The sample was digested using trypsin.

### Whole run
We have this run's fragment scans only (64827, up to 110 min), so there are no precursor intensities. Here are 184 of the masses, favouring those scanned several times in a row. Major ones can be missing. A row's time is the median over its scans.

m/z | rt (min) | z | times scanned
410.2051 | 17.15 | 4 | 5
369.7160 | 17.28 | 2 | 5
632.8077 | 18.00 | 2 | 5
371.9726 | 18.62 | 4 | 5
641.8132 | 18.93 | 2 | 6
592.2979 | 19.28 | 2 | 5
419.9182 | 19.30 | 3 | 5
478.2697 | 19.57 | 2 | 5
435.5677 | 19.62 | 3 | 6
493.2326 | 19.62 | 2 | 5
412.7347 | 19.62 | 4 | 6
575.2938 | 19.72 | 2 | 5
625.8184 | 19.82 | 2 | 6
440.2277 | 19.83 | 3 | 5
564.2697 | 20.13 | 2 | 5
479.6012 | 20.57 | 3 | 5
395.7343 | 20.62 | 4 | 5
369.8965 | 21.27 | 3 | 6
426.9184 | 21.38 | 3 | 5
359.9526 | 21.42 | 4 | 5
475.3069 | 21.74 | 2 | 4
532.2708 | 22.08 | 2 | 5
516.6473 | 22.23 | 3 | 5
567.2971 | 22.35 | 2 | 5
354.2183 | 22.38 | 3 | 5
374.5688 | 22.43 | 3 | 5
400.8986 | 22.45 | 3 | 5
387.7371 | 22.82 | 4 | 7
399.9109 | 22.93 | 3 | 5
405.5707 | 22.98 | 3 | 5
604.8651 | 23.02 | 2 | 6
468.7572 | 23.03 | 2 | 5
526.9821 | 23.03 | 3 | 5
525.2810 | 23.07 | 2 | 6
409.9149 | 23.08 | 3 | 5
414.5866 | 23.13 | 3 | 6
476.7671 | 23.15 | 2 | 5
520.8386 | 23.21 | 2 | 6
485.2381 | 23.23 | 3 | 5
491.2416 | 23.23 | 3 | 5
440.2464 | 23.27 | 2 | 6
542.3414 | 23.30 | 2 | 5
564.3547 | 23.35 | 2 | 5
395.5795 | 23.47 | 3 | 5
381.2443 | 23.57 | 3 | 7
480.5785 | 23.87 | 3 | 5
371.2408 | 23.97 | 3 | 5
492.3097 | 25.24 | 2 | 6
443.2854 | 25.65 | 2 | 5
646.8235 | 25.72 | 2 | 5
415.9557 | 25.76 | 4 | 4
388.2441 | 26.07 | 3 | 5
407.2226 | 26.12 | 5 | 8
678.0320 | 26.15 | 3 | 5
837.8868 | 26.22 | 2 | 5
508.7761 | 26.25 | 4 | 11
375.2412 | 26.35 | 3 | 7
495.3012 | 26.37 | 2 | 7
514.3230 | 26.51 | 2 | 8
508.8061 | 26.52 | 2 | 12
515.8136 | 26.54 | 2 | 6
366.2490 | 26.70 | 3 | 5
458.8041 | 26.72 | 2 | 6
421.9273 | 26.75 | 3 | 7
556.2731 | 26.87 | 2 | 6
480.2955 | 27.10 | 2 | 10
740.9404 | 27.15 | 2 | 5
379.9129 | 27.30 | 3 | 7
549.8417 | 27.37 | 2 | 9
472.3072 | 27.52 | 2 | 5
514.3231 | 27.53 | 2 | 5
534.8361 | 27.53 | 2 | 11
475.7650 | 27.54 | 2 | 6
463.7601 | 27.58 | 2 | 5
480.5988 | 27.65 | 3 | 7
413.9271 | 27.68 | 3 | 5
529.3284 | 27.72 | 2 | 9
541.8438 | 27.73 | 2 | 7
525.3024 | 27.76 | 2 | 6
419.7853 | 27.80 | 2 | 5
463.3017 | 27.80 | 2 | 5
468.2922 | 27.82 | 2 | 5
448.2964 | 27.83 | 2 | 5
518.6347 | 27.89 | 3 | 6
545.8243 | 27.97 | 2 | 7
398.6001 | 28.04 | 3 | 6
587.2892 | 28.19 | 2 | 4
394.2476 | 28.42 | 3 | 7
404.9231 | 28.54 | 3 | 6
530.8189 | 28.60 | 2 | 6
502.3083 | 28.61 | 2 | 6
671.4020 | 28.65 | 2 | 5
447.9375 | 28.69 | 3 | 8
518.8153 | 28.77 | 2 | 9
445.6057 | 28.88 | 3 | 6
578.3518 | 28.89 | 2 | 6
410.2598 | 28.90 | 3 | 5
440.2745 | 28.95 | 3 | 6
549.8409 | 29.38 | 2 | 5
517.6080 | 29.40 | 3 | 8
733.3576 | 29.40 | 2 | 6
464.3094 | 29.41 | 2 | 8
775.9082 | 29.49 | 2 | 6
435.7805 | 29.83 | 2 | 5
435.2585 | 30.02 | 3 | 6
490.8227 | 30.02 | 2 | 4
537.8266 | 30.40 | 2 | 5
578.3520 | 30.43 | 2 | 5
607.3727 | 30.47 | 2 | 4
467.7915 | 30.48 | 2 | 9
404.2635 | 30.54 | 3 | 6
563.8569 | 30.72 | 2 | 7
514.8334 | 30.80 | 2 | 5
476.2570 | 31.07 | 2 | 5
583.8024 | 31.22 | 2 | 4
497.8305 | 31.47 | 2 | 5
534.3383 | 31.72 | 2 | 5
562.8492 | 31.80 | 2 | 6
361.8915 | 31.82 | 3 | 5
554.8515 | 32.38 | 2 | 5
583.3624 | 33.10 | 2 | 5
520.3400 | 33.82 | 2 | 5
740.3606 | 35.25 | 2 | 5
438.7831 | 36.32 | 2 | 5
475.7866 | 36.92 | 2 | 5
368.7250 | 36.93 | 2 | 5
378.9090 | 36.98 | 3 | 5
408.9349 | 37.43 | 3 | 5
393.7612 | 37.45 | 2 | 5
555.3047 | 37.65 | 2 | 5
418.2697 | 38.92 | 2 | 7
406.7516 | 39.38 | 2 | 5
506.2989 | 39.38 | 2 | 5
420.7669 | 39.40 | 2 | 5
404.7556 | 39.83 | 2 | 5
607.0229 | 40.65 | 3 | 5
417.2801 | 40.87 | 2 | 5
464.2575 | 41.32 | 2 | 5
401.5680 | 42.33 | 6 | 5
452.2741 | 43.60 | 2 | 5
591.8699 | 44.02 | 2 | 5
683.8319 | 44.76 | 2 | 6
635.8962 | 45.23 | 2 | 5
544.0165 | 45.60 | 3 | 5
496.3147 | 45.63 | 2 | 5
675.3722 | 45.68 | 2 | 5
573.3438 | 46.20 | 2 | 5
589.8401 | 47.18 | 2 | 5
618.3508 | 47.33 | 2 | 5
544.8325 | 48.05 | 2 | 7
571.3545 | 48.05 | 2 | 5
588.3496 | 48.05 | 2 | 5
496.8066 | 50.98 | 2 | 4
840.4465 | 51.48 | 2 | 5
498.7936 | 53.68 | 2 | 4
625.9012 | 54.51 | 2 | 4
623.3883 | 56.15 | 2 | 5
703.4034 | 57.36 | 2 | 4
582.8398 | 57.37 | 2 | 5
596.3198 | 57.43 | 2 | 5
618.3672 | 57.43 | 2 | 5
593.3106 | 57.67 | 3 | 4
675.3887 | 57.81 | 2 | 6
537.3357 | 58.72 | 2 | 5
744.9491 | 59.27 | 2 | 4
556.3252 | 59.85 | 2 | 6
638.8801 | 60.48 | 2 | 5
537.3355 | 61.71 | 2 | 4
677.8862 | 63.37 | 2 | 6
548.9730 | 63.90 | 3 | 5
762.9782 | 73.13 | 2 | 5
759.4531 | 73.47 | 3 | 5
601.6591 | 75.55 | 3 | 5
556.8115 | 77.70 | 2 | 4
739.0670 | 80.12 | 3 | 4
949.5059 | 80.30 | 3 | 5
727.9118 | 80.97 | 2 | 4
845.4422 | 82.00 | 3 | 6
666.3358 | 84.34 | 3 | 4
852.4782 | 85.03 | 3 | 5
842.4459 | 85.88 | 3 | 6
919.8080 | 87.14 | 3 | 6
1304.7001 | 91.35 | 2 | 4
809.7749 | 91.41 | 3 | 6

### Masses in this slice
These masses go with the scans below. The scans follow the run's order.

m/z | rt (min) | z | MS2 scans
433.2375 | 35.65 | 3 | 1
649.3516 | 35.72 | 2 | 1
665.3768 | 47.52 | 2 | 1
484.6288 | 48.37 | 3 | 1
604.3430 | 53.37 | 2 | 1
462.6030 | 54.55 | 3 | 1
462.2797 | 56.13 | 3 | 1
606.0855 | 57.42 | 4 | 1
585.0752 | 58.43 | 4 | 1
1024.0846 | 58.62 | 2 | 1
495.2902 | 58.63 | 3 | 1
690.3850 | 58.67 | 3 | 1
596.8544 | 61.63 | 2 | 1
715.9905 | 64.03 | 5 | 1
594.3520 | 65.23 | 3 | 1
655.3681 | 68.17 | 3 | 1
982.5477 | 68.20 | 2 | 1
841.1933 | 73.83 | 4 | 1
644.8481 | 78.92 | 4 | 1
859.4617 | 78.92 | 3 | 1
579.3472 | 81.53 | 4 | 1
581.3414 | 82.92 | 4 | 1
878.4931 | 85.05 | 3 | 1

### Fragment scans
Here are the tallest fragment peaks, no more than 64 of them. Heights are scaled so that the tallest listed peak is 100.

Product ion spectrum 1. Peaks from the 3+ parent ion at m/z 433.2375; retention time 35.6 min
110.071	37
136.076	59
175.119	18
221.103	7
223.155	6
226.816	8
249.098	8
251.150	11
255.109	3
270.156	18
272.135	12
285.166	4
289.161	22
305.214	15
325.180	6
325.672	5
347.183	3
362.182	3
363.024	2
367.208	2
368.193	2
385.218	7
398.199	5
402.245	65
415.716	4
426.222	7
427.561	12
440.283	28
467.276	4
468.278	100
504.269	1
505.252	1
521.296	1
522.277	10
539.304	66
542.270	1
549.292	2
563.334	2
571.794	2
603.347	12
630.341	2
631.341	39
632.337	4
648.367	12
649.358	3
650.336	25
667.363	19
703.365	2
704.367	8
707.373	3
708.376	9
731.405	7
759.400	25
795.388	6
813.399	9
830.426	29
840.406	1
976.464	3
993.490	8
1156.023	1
Potential peptides:
1. (+304.21)-YYQHLNR - 0.99
Peak identities:
| m/z | ion |
|---|---|
| 110.071 | imm. H |
| 136.076 | imm. Y |
| 175.119 | y1 |
| 223.155 | int. HL-28 |
| 251.150 | int. HL |
| 270.156 | y4^2 |
| 272.135 | y2-17 |
| 289.161 | y2 |
| 305.214 | whole tag |
| 325.672 | y5-17^2 |
| 385.218 | y3-17 |
| 402.245 | y3 |
| 415.716 | y6^2 |
| 427.561 | precursor-17^3 |
| 440.283 | a1 |
| 468.278 | b1 |
| 521.296 | y4-18 |
| 522.277 | y4-17 |
| 539.304 | y4 |
| 542.270 | int. YQHL |
| 603.347 | a2 |
| 631.341 | b2 |
| 650.336 | y5-17 |
| 667.363 | y5 |
| 731.405 | a3 |
| 759.400 | b3 |
| 813.399 | y6-17 |
| 830.426 | y6 |

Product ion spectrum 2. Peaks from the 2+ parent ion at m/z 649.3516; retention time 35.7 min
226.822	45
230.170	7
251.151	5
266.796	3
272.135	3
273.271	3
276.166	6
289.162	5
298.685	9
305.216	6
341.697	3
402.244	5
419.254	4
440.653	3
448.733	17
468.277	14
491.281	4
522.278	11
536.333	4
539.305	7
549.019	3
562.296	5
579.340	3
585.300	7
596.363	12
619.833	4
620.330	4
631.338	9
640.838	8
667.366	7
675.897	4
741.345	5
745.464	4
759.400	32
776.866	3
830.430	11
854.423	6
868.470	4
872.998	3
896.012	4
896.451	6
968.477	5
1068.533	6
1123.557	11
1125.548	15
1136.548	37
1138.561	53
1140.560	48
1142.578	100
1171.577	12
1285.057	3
The same neutral mass as scan 1, in a different charge state and at about the same time. The peaks in common include scan 1's b1, b2, b3, y2, y3, y4, y5 and y6.
Potential peptides:
1. (+304.21)-YYQHLNR - 0.99
Peak identities:
| m/z | ion |
|---|---|
| 272.135 | y2-17 |
| 289.162 | y2 |
| 305.216 | whole tag |
| 402.244 | y3 |
| 448.733 | b4^2 |
| 468.277 | b1 |
| 522.278 | y4-17 |
| 539.305 | y4 |
| 562.296 | b6^2 |
| 631.338 | b2 |
| 640.838 | precursor-17^2 |
| 667.366 | y5 |
| 759.400 | b3 |
| 830.430 | y6 |
| 896.451 | b4 |

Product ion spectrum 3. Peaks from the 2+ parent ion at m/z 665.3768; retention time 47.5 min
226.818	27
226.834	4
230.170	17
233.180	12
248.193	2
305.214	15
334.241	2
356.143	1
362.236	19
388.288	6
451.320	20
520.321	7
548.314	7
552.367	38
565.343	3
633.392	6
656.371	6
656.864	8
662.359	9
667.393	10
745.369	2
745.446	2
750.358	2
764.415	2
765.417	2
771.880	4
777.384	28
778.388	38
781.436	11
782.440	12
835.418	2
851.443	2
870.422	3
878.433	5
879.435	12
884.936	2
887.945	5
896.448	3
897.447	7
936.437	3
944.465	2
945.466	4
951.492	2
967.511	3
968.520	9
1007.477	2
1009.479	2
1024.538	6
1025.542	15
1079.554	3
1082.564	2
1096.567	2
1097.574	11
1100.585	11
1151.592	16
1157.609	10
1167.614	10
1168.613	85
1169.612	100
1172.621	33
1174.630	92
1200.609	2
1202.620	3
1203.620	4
Potential peptides: not identified

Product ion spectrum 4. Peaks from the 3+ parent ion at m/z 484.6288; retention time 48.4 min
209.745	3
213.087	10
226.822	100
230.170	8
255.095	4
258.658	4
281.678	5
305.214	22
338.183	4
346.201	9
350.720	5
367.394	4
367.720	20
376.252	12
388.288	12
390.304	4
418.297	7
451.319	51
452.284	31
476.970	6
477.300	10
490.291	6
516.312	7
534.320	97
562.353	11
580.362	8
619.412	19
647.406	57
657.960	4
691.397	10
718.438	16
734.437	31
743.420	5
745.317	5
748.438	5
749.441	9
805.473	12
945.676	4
Potential peptides:
1. (+304.21)-ATGLAAT(-18.01)EK(+304.21) - 0.85
Peak identities:
| m/z | ion |
|---|---|
| 213.087 | int. T(-18.01)E |
| 281.678 | y2-18^2 |
| 305.214 | whole tag |
| 367.720 | y4^2 |
| 376.252 | b1 |
| 451.319 | y1 |
| 477.300 | b2 |
| 516.312 | b3-18 |
| 534.320 | b3 |
| 562.353 | y2-18 |
| 580.362 | y2 |
| 619.412 | a4 |
| 647.406 | b4 |
| 718.438 | b5 |
| 734.437 | y4 |
| 805.473 | y5 |

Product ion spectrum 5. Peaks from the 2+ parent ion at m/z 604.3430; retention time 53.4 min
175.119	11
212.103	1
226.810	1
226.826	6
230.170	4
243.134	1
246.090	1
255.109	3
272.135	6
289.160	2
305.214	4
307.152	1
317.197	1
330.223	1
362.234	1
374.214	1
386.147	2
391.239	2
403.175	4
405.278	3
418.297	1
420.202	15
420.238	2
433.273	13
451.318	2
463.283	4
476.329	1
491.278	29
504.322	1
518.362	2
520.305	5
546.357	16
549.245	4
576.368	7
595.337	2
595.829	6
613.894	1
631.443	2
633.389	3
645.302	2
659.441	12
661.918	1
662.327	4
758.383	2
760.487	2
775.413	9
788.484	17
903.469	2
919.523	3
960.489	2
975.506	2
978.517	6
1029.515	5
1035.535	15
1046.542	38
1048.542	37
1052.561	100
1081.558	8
Potential peptides:
1. (+304.21)-QLIEMNR - 0.99
Peak identities:
| m/z | ion |
|---|---|
| 175.119 | y1 |
| 272.135 | y2-17 |
| 289.160 | y2 |
| 305.214 | whole tag |
| 403.175 | y3-17 |
| 405.278 | a1 |
| 420.202 | y3 |
| 433.273 | b1 |
| 518.362 | a2 |
| 546.357 | b2 |
| 549.245 | y4 |
| 595.337 | precursor-18^2 |
| 595.829 | precursor-17^2 |
| 631.443 | a3 |
| 645.302 | y5-17 |
| 659.441 | b3 |
| 662.327 | y5 |
| 758.383 | y6-17 |
| 760.487 | a4 |
| 775.413 | y6 |
| 788.484 | b4 |
| 919.523 | b5 |

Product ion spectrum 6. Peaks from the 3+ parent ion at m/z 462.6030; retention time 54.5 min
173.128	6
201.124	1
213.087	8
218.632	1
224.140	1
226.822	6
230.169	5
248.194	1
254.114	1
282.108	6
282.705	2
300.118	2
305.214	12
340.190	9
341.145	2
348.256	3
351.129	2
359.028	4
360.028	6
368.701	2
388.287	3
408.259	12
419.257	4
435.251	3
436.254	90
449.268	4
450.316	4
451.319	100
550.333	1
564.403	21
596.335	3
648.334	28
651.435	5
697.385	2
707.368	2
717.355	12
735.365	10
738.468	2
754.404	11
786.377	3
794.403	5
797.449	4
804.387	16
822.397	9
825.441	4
Potential peptides:
1. (+304.21)-MPDSSLK(+304.21) - 0.99
Peak identities:
| m/z | ion |
|---|---|
| 173.128 | int. SL-28 |
| 201.124 | int. SL |
| 213.087 | int. PD |
| 282.108 | int. PDS-18 |
| 282.705 | y2^2 |
| 300.118 | int. PDS |
| 305.214 | whole tag |
| 408.259 | a1 |
| 436.254 | b1 |
| 451.319 | y1 |
| 564.403 | y2 |
| 648.334 | b3 |
| 651.435 | y3 |
| 707.368 | a4 |
| 717.355 | b4-18 |
| 735.365 | b4 |
| 738.468 | y4 |
| 794.403 | a5 |
| 804.387 | b5-18 |
| 822.397 | b5 |

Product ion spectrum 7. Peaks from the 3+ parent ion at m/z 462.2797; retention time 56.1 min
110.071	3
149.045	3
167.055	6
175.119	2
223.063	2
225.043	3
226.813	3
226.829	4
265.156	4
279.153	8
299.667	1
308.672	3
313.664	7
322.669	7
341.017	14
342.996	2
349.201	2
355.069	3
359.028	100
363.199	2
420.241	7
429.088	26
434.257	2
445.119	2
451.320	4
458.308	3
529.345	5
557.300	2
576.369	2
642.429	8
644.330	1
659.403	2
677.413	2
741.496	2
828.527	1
Potential peptides:
1. (+304.21)-DHSVLAVAIR - 0.99
Peak identities:
| m/z | ion |
|---|---|
| 110.071 | imm. H |
| 175.119 | y1 |
| 279.153 | b2^2 |
| 313.664 | b3-18^2 |
| 322.669 | b3^2 |
| 363.199 | b4-18^2 |
| 420.241 | b1 |
| 458.308 | y4 |
| 529.345 | y5 |
| 557.300 | b2 |
| 642.429 | y6 |
| 644.330 | b3 |
| 741.496 | y7 |
| 828.527 | y8 |

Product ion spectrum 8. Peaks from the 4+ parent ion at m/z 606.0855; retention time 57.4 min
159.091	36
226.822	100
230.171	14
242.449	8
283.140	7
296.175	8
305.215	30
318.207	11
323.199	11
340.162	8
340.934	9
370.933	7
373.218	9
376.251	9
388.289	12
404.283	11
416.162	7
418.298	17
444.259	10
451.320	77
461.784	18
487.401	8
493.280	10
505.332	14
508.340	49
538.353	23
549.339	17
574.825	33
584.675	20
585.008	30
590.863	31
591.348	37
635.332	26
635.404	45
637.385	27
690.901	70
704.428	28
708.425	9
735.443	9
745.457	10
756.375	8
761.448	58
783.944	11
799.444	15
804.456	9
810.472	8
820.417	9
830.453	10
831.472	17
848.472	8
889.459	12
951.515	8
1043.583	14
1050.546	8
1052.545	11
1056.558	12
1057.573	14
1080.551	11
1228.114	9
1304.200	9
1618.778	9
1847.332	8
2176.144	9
Potential peptides:
1. (+304.21)-TQGLGPANPIASNSTAEGK(+304.21) - 0.90
Peak identities:
| m/z | ion |
|---|---|
| 283.140 | int. PAN |
| 305.215 | whole tag |
| 340.162 | int. GPAN |
| 451.320 | y1 |
| 493.280 | int. PANPI |
| 508.340 | y2 |
| 591.348 | b3 |
| 637.385 | y3 |
| 704.428 | b4 |
| 708.425 | y4 |
| 761.448 | b5 |
| 1043.583 | b8 |
| 1080.551 | y8-17 |

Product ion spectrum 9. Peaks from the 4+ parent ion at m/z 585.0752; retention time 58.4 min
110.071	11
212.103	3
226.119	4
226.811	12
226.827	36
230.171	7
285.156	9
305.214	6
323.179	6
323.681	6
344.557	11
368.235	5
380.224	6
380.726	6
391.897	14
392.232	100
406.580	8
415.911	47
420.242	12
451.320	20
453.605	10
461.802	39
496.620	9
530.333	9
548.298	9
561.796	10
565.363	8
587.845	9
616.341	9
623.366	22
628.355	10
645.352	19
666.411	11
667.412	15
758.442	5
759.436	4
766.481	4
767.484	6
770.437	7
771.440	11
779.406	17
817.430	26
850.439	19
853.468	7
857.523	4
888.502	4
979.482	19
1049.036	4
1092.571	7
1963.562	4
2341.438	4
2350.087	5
Potential peptides:
1. (+304.21)-K(+304.21)NAHDALEAYQEAIR - 0.99
Peak identities:
| m/z | ion |
|---|---|
| 110.071 | imm. H |
| 305.214 | whole tag |
| 392.232 | b5^3 |
| 415.911 | b6^3 |
| 453.605 | b7^3 |
| 461.802 | b3^2 |
| 496.620 | b8^3 |
| 530.333 | b4^2 |
| 587.845 | b5^2 |
| 616.341 | y5 |
| 623.366 | b6^2 |
| 779.406 | y6 |
| 850.439 | y7 |
| 979.482 | y8 |
| 1092.571 | y9 |

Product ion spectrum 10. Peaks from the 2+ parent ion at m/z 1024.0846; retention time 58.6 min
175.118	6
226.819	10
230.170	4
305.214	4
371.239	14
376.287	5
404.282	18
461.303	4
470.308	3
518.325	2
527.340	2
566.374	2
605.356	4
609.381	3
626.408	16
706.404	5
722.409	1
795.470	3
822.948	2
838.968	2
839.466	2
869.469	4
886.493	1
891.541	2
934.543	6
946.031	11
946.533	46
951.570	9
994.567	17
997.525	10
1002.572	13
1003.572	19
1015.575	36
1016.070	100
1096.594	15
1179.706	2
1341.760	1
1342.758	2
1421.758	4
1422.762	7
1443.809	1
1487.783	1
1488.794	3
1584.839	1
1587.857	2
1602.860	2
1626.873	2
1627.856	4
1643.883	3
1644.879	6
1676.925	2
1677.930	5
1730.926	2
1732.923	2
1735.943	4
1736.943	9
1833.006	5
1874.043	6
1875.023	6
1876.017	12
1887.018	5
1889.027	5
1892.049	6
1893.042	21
Potential peptides:
1. (+304.21)-VGGSTYQVPVEVRPVR - 0.99
Peak identities:
| m/z | ion |
|---|---|
| 175.118 | y1 |
| 305.214 | whole tag |
| 371.239 | y3 |
| 376.287 | a1 |
| 404.282 | b1 |
| 461.303 | b2 |
| 518.325 | b3 |
| 527.340 | y4 |
| 605.356 | b4 |
| 609.381 | y5-17 |
| 626.408 | y5 |
| 706.404 | b5 |
| 838.968 | b13^2 |
| 839.466 | b13^2 13C |
| 869.469 | b6 |
| 934.543 | y8-17 |
| 951.570 | y8 |
| 997.525 | b7 |
| 1015.575 | precursor-17^2 |
| 1096.594 | b8 |
| 1341.760 | y11 |
| 1342.758 | y11 13C |
| 1421.758 | b11 |
| 1643.883 | y15 |
| 1644.879 | y15 13C |
| 1676.925 | b13 |

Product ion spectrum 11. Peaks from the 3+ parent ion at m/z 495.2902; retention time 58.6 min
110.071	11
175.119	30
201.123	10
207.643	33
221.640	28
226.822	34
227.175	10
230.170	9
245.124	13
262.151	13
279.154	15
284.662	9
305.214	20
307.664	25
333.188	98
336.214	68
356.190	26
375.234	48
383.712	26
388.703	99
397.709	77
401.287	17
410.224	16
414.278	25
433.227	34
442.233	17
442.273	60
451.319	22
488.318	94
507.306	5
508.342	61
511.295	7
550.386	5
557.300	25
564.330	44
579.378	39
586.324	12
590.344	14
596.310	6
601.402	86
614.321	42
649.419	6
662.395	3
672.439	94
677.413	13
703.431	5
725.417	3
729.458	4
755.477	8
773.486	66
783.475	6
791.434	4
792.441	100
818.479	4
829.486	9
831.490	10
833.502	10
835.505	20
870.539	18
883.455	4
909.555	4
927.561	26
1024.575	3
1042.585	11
Potential peptides:
1. (+304.21)-HN(+0.98)GPTALILSR - 0.99
Peak identities:
| m/z | ion |
|---|---|
| 110.071 | imm. H |
| 175.119 | y1 |
| 201.123 | int. LS |
| 221.640 | b1^2 |
| 227.175 | int. LI |
| 245.124 | y2-17 |
| 262.151 | y2 |
| 279.154 | b2^2 |
| 305.214 | whole tag |
| 307.664 | b3^2 |
| 356.190 | b4^2 |
| 375.234 | y3 |
| 397.709 | b5-18^2 |
| 414.278 | a1 |
| 433.227 | b6-18^2 |
| 442.233 | b6^2 |
| 442.273 | b1 |
| 488.318 | y4 |
| 557.300 | b2 |
| 586.324 | a3 |
| 596.310 | b3-18 |
| 601.402 | y5 |
| 614.321 | b3 |
| 672.439 | y6 |
| 755.477 | y7-18 |
| 773.486 | y7 |
| 870.539 | y8 |
| 883.455 | b6 |
| 909.555 | y9-18 |
| 927.561 | y9 |
| 1024.575 | y10-18 |
| 1042.585 | y10 |

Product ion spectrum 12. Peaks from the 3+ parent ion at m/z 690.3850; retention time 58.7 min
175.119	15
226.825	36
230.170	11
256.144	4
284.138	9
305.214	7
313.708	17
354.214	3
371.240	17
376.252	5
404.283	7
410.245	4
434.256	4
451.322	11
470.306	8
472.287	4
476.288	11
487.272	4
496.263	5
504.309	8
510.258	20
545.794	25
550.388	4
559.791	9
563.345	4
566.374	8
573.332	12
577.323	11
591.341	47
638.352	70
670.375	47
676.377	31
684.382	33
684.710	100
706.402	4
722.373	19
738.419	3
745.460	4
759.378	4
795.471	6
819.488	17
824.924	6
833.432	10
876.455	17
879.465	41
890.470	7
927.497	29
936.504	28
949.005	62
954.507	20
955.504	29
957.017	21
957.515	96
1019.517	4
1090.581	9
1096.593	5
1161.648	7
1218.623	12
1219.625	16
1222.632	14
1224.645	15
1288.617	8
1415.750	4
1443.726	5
Potential peptides:
1. (+304.21)-VGGSTYQVPVEVRPVR and a sodium ion in place of a proton (+21.982 Da), position not fixed by the fragments - 0.40
Peak identities:
| m/z | ion |
|---|---|
| 175.119 | y1 |
| 305.214 | whole tag |
| 313.708 | y5^2 |
| 354.214 | y3-17 |
| 371.240 | y3 |
| 404.283 | b1 |
| 684.382 | precursor-18^3 |
| 684.710 | precursor-17^3 |
| 706.402 | b5 |
| 824.924 | y15-17^2 |
| 833.432 | y15^2 |
| 1096.593 | b8 |
| 1415.750 | a11 |
| 1443.726 | b11 |

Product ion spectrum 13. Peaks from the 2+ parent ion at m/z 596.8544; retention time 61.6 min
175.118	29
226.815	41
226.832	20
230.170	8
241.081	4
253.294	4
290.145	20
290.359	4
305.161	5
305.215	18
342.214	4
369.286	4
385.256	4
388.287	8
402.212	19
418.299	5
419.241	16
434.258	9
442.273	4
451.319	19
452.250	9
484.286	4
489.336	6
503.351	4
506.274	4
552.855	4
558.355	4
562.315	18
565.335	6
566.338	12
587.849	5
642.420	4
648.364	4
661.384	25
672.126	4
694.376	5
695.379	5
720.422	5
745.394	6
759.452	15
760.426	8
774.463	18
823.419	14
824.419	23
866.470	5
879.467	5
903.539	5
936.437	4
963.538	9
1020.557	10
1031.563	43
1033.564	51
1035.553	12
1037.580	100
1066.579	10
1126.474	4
Potential peptides:
1. (+304.21)-EQVIPFR - 0.90
Peak identities:
| m/z | ion |
|---|---|
| 175.118 | y1 |
| 305.161 | y2-17 |
| 305.215 | whole tag |
| 402.212 | y3-17 |
| 419.241 | y3 |
| 434.258 | b1 |
| 562.315 | b2 |
| 587.849 | precursor-18^2 |
| 661.384 | b3 |
| 759.452 | y6 |
| 774.463 | b4 |

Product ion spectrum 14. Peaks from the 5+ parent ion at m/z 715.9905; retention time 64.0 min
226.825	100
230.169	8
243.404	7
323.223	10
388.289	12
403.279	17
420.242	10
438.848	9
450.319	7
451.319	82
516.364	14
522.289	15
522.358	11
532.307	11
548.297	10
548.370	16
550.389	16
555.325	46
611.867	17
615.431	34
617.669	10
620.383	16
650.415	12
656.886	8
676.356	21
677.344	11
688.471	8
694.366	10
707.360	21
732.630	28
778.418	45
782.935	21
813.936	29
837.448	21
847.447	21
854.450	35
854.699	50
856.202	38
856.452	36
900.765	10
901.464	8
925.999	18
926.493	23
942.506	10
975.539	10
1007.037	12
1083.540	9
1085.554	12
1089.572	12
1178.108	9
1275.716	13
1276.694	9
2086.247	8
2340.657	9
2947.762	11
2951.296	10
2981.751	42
Potential peptides:
1. (+304.21)-DAGEK(+304.21)LW(+31.99)DAVTGQHDK(+304.21)DDQAK(+304.21) - 0.90
Peak identities:
| m/z | ion |
|---|---|
| 420.242 | b1 |
| 451.319 | y1 |
| 522.289 | y8^3 |
| 522.358 | y2 |
| 548.297 | b3 |
| 555.325 | b5^2 |
| 611.867 | b6^2 |
| 617.669 | y11^3 |
| 650.415 | y3 |
| 656.886 | y6^2 |
| 677.344 | b4 |
| 778.418 | b8^2 |
| 782.935 | y8^2 |
| 813.936 | b9^2 |
| 925.999 | y11^2 |
| 926.493 | y11^2 13C |
| 942.506 | b12^2 |
| 975.539 | y12^2 |

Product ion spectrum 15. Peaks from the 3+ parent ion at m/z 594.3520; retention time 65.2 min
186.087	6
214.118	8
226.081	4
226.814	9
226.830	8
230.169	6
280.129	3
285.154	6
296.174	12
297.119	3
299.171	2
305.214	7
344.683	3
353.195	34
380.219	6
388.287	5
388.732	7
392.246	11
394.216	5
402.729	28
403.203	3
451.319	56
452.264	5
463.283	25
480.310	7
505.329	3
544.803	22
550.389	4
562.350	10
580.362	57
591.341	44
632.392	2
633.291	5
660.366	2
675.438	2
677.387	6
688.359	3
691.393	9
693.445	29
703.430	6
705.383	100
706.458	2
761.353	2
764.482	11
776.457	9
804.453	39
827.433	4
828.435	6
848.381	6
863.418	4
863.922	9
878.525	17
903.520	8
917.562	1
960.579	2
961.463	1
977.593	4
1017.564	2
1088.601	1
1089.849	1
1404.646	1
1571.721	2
Potential peptides:
1. (+304.21)-SAQNVVNALEK(+304.21) - 0.99
Peak identities:
| m/z | ion |
|---|---|
| 186.087 | int. NA |
| 214.118 | int. NV |
| 285.154 | int. VNA |
| 299.171 | int. NAL |
| 305.214 | whole tag |
| 392.246 | b1 |
| 451.319 | y1 |
| 463.283 | b2 |
| 562.350 | y2-18 |
| 580.362 | y2 |
| 591.341 | b3 |
| 675.438 | y3-18 |
| 677.387 | a4 |
| 688.359 | b4-17 |
| 693.445 | y3 |
| 705.383 | b4 |
| 764.482 | y4 |
| 776.457 | a5 |
| 804.453 | b5 |
| 878.525 | y5 |
| 903.520 | b6 |
| 977.593 | y6 |
| 1017.564 | b7 |
| 1088.601 | b8 |

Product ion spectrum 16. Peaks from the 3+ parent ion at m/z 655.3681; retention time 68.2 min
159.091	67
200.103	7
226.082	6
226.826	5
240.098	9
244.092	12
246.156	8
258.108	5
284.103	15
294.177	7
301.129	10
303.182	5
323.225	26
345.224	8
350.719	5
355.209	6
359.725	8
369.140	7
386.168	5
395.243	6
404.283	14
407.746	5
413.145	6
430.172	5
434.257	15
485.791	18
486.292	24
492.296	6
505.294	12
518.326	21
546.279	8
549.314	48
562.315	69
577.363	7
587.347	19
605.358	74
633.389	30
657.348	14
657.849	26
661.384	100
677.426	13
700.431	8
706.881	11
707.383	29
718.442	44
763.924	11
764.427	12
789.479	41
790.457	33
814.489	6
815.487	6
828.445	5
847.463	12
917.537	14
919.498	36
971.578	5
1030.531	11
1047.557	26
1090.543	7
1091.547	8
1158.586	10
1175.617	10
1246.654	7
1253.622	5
Potential peptides:
1. (+304.21)-VNSLAQQEQLGFVAR - 0.99
Peak identities:
| m/z | ion |
|---|---|
| 246.156 | y2 |
| 345.224 | y3 |
| 386.168 | int. QQE |
| 404.283 | b1 |
| 492.296 | y4 |
| 518.326 | b2 |
| 549.314 | y5 |
| 577.363 | a3 |
| 587.347 | b3-18 |
| 605.358 | b3 |
| 700.431 | b4-18 |
| 718.442 | b4 |
| 789.479 | b5 |
| 790.457 | y7 |
| 917.537 | b6 |
| 919.498 | y8 |
| 1030.531 | y9-17 |
| 1047.557 | y9 |
| 1158.586 | y10-17 |
| 1175.617 | y10 |
| 1246.654 | y11 |

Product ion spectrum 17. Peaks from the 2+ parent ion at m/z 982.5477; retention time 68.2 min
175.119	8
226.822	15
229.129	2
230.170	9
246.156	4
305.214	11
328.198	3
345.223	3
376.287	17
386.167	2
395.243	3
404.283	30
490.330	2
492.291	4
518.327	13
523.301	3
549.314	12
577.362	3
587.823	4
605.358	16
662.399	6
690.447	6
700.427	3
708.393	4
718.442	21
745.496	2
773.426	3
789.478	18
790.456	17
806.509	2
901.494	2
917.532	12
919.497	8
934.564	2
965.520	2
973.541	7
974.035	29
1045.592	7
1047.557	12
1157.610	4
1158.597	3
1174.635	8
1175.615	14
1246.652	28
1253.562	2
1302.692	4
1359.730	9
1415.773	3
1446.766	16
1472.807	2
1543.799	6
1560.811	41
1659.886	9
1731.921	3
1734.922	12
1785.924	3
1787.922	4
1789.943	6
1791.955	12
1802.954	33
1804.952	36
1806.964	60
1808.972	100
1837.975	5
Same neutral mass as scan 16, at another charge and at about the same time. Recurring here: scan 16's y3, y4, y5, y7, y8, y9, y10 and y11.
Potential peptides:
1. (+304.21)-VNSLAQQEQLGFVAR - 0.99
Peak identities:
| m/z | ion |
|---|---|
| 175.119 | y1 |
| 229.129 | y2-17 |
| 246.156 | y2 |
| 305.214 | whole tag |
| 328.198 | y3-17 |
| 345.223 | y3 |
| 376.287 | a1 |
| 386.167 | int. QQE |
| 404.283 | b1 |
| 490.330 | a2 |
| 492.291 | y4 |
| 518.327 | b2 |
| 549.314 | y5 |
| 577.362 | a3 |
| 605.358 | b3 |
| 662.399 | y6 |
| 690.447 | a4 |
| 700.427 | b4-18 |
| 718.442 | b4 |
| 773.426 | y7-17 |
| 789.478 | b5 |
| 790.456 | y7 |
| 901.494 | y8-18 |
| 917.532 | b6 |
| 919.497 | y8 |
| 973.541 | precursor-18^2 |
| 974.035 | precursor-17^2 |
| 1045.592 | b7 |
| 1047.557 | y9 |
| 1157.610 | b8-17 |
| 1158.597 | y10-17 |
| 1174.635 | b8 |
| 1175.615 | y10 |
| 1246.652 | y11 |
| 1302.692 | b9 |
| 1359.730 | y12 |
| 1415.773 | b10 |
| 1446.766 | y13 |
| 1472.807 | b11 |
| 1543.799 | y14-17 |
| 1560.811 | y14 |

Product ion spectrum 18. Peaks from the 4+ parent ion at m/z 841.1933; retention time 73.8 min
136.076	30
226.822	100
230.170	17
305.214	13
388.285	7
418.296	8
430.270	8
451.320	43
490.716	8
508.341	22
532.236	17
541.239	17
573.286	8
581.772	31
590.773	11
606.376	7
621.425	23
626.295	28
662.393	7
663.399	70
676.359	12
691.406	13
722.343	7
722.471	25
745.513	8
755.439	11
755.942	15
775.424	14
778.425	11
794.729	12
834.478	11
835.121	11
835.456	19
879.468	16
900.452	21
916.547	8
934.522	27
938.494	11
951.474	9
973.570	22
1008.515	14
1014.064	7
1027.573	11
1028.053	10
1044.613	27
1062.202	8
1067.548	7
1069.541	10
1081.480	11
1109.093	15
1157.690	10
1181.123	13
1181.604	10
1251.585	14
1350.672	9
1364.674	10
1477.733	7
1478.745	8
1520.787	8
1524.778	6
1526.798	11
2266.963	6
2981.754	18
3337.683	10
Potential peptides:
1. (+304.21)-ISTVEDK(+304.21)QWTAWYHETDPDK(+304.21) - 0.99
Peak identities:
| m/z | ion |
|---|---|
| 136.076 | imm. Y |
| 305.214 | whole tag |
| 418.296 | b1 |
| 451.320 | y1 |
| 573.286 | y7^2 |
| 606.376 | b3 |
| 663.399 | y3 |
| 691.406 | b7^2 |
| 755.439 | b8^2 |
| 755.942 | b8^2 13C |
| 778.425 | y4 |
| 834.478 | b5 |
| 879.468 | y5 |
| 900.452 | b17^3 |
| 934.522 | b11^2 |
| 1008.515 | y6 |
| 1027.573 | b12^2 |
| 1109.093 | b13^2 |

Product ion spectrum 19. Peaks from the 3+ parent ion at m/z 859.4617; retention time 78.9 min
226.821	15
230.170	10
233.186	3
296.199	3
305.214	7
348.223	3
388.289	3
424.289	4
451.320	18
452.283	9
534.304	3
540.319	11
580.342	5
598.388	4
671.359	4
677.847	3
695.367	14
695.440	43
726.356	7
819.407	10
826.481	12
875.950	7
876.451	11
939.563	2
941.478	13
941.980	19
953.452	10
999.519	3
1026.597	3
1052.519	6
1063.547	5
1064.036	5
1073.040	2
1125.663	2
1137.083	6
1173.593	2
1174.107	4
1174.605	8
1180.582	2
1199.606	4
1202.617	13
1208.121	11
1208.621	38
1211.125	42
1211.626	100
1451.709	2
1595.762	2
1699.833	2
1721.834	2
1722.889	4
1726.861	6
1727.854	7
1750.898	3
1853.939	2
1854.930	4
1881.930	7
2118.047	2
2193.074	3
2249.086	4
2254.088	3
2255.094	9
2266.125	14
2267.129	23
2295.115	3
Potential peptides:
1. (+304.21)-FQDEEVQRDVSIMPFK(+304.21) - 0.99
Peak identities:
| m/z | ion |
|---|---|
| 305.214 | whole tag |
| 348.223 | y3^2 |
| 424.289 | a1 |
| 451.320 | y1 |
| 452.283 | b1 |
| 580.342 | b2 |
| 598.388 | y2 |
| 695.367 | b3 |
| 695.440 | y3 |
| 726.356 | b9^2 |
| 819.407 | b11^2 |
| 826.481 | y4 |
| 875.950 | b12^2 |
| 876.451 | b12^2 13C |
| 939.563 | y5 |
| 941.478 | b13^2 |
| 941.980 | b13^2 13C |
| 953.452 | b5 |
| 1026.597 | y6 |
| 1052.519 | b6 |
| 1125.663 | y7 |
| 1180.582 | b7 |
| 1451.709 | b9 |
| 1722.889 | a12 |
| 1750.898 | b12 |
| 1853.939 | a13 |
| 1854.930 | a13 13C |
| 1881.930 | b13 |

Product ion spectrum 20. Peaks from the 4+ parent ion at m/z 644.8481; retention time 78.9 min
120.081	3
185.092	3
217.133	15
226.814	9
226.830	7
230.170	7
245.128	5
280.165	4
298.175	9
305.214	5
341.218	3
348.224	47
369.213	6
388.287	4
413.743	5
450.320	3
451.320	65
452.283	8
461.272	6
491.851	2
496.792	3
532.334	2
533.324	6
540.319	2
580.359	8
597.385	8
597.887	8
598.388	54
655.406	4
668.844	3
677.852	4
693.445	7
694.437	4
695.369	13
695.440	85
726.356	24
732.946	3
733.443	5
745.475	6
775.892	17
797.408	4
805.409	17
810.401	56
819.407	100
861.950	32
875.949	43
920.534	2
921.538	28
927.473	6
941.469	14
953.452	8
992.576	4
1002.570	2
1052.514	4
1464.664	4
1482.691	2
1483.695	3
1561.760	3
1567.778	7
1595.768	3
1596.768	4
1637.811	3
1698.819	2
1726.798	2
Same neutral mass as scan 19, at another charge and at about the same time. Recurring here: scan 19's b9^2, b11^2, b12^2, b13^2, y1, y2, y3 and y3^2.
Potential peptides:
1. (+304.21)-FQDEEVQRDVSIMPFK(+304.21) - 0.99
Peak identities:
| m/z | ion |
|---|---|
| 120.081 | imm. F |
| 217.133 | int. PF-28 |
| 245.128 | int. PF |
| 305.214 | whole tag |
| 348.224 | y3^2 |
| 413.743 | y4^2 |
| 451.320 | y1 |
| 452.283 | b1 |
| 598.388 | y2 |
| 668.844 | b8^2 |
| 695.369 | b3 |
| 695.440 | y3 |
| 726.356 | b9^2 |
| 775.892 | b10^2 |
| 810.401 | b11-18^2 |
| 819.407 | b11^2 |
| 875.949 | b12^2 |
| 941.469 | b13^2 |
| 953.452 | b5 |
| 1052.514 | b6 |
| 1637.811 | b11 |

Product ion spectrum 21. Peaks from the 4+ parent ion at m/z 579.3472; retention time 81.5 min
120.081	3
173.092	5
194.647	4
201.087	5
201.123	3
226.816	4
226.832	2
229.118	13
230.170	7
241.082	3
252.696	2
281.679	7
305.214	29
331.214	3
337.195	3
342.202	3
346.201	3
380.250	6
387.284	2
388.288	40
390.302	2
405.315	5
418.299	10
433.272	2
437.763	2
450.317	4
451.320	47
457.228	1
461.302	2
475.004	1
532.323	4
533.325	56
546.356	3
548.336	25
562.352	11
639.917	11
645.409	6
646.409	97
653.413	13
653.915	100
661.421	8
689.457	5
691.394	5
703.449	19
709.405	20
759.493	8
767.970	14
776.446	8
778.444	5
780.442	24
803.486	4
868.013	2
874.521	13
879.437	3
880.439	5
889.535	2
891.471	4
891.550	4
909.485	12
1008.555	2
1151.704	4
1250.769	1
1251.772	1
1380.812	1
Potential peptides:
1. (+304.21)-IDLLDK(+304.21)VEAEEK(+304.21) - 0.99
Peak identities:
| m/z | ion |
|---|---|
| 173.092 | int. EA-28 |
| 201.087 | int. EA |
| 201.123 | int. DL-28 |
| 229.118 | int. DL |
| 281.679 | y2-18^2 |
| 305.214 | whole tag |
| 342.202 | int. DLL |
| 346.201 | y3-18^2 |
| 390.302 | a1 |
| 418.299 | b1 |
| 451.320 | y1 |
| 457.228 | int. DLLD |
| 533.325 | b2 |
| 548.336 | int. DK(+304.21) |
| 562.352 | y2-18 |
| 646.409 | b3 |
| 653.915 | b6^2 |
| 661.421 | int. LDK(+304.21) |
| 691.394 | y3-18 |
| 703.449 | b7^2 |
| 709.405 | y3 |
| 759.493 | b4 |
| 767.970 | b8^2 |
| 776.446 | int. DK(+304.21)VE |
| 778.444 | y8^2 |
| 780.442 | y4 |
| 803.486 | b9^2 |
| 868.013 | b10^2 |
| 874.521 | b5 |
| 891.471 | y5-18 |
| 909.485 | y5 |
| 1008.555 | y6 |

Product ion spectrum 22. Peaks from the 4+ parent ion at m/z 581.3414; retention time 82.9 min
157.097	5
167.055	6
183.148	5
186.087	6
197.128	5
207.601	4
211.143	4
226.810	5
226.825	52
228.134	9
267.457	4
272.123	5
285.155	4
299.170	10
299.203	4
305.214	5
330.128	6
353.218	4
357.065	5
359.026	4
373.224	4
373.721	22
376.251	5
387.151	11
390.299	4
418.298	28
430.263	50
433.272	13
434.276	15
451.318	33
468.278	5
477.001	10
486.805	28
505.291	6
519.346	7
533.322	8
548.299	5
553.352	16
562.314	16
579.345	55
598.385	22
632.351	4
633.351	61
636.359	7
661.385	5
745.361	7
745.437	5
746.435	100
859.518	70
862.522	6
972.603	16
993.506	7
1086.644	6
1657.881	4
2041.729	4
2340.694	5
Potential peptides:
1. (+304.21)-QDLVVLDWIEILEK(+304.21) picked at isotope +1 - 0.55
Peak identities:
| m/z | ion |
|---|---|
| 305.214 | whole tag |
| 433.272 | b1 |
| 451.318 | y1 |
| 548.299 | b2 |
| 661.385 | b3 |
| 859.518 | b5 |
| 972.603 | b6 |

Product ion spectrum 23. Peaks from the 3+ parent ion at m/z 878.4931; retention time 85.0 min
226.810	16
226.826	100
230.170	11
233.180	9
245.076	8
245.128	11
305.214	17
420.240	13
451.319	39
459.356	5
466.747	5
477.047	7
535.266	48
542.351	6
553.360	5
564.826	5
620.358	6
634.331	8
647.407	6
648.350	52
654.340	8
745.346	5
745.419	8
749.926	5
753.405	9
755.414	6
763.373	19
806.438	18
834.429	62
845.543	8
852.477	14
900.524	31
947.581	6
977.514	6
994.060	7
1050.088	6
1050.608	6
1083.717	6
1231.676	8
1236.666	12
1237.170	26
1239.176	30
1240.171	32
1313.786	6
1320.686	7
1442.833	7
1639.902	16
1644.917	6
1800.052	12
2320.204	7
Potential peptides:
1. (+304.21)-DDLWPFLETEEAK(+304.21)K(+304.21) - 0.99
Peak identities:
| m/z | ion |
|---|---|
| 305.214 | whole tag |
| 420.240 | b1 |
| 451.319 | y1 |
| 535.266 | b2 |
| 542.351 | y4^2 |
| 620.358 | a3 |
| 648.350 | b3 |
| 806.438 | a4 |
| 834.429 | b4 |
| 900.524 | y10^2 |
| 1313.786 | y6 |
| 1320.686 | b8 |
| 1442.833 | y7 |
| 1800.052 | y10 |

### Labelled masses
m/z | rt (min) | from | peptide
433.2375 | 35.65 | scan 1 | (+304.21)-YYQHLNR
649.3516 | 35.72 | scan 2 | (+304.21)-YYQHLNR
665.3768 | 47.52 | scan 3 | unlabelled
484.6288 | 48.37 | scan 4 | (+304.21)-ATGLAAT(-18.01)EK(+304.21)
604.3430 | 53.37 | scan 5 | (+304.21)-QLIEMNR
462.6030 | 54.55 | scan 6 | (+304.21)-MPDSSLK(+304.21)
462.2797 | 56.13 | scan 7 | (+304.21)-DHSVLAVAIR
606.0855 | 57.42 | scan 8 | (+304.21)-TQGLGPANPIASNSTAEGK(+304.21)
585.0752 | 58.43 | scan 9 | (+304.21)-K(+304.21)NAHDALEAYQEAIR
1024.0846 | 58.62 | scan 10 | (+304.21)-VGGSTYQVPVEVRPVR
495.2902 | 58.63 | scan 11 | (+304.21)-HN(+0.98)GPTALILSR
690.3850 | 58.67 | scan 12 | (+304.21)-VGGSTYQVPVEVRPVR, carrying a sodium ion in place of a proton (+21.982 Da) at an undetermined site (only a guess)
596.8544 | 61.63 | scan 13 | (+304.21)-EQVIPFR
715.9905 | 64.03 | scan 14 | (+304.21)-DAGEK(+304.21)LW(+31.99)DAVTGQHDK(+304.21)DDQAK(+304.21)
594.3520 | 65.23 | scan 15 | (+304.21)-SAQNVVNALEK(+304.21)
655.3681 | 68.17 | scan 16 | (+304.21)-VNSLAQQEQLGFVAR
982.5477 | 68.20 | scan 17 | (+304.21)-VNSLAQQEQLGFVAR
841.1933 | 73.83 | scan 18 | (+304.21)-ISTVEDK(+304.21)QWTAWYHETDPDK(+304.21)
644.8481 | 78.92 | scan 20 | (+304.21)-FQDEEVQRDVSIMPFK(+304.21)
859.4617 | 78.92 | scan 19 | (+304.21)-FQDEEVQRDVSIMPFK(+304.21)
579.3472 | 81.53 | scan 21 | (+304.21)-IDLLDK(+304.21)VEAEEK(+304.21)
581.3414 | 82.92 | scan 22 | (+304.21)-QDLVVLDWIEILEK(+304.21) picked at isotope +1 (uncertain)
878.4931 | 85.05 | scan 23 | (+304.21)-DDLWPFLETEEAK(+304.21)K(+304.21)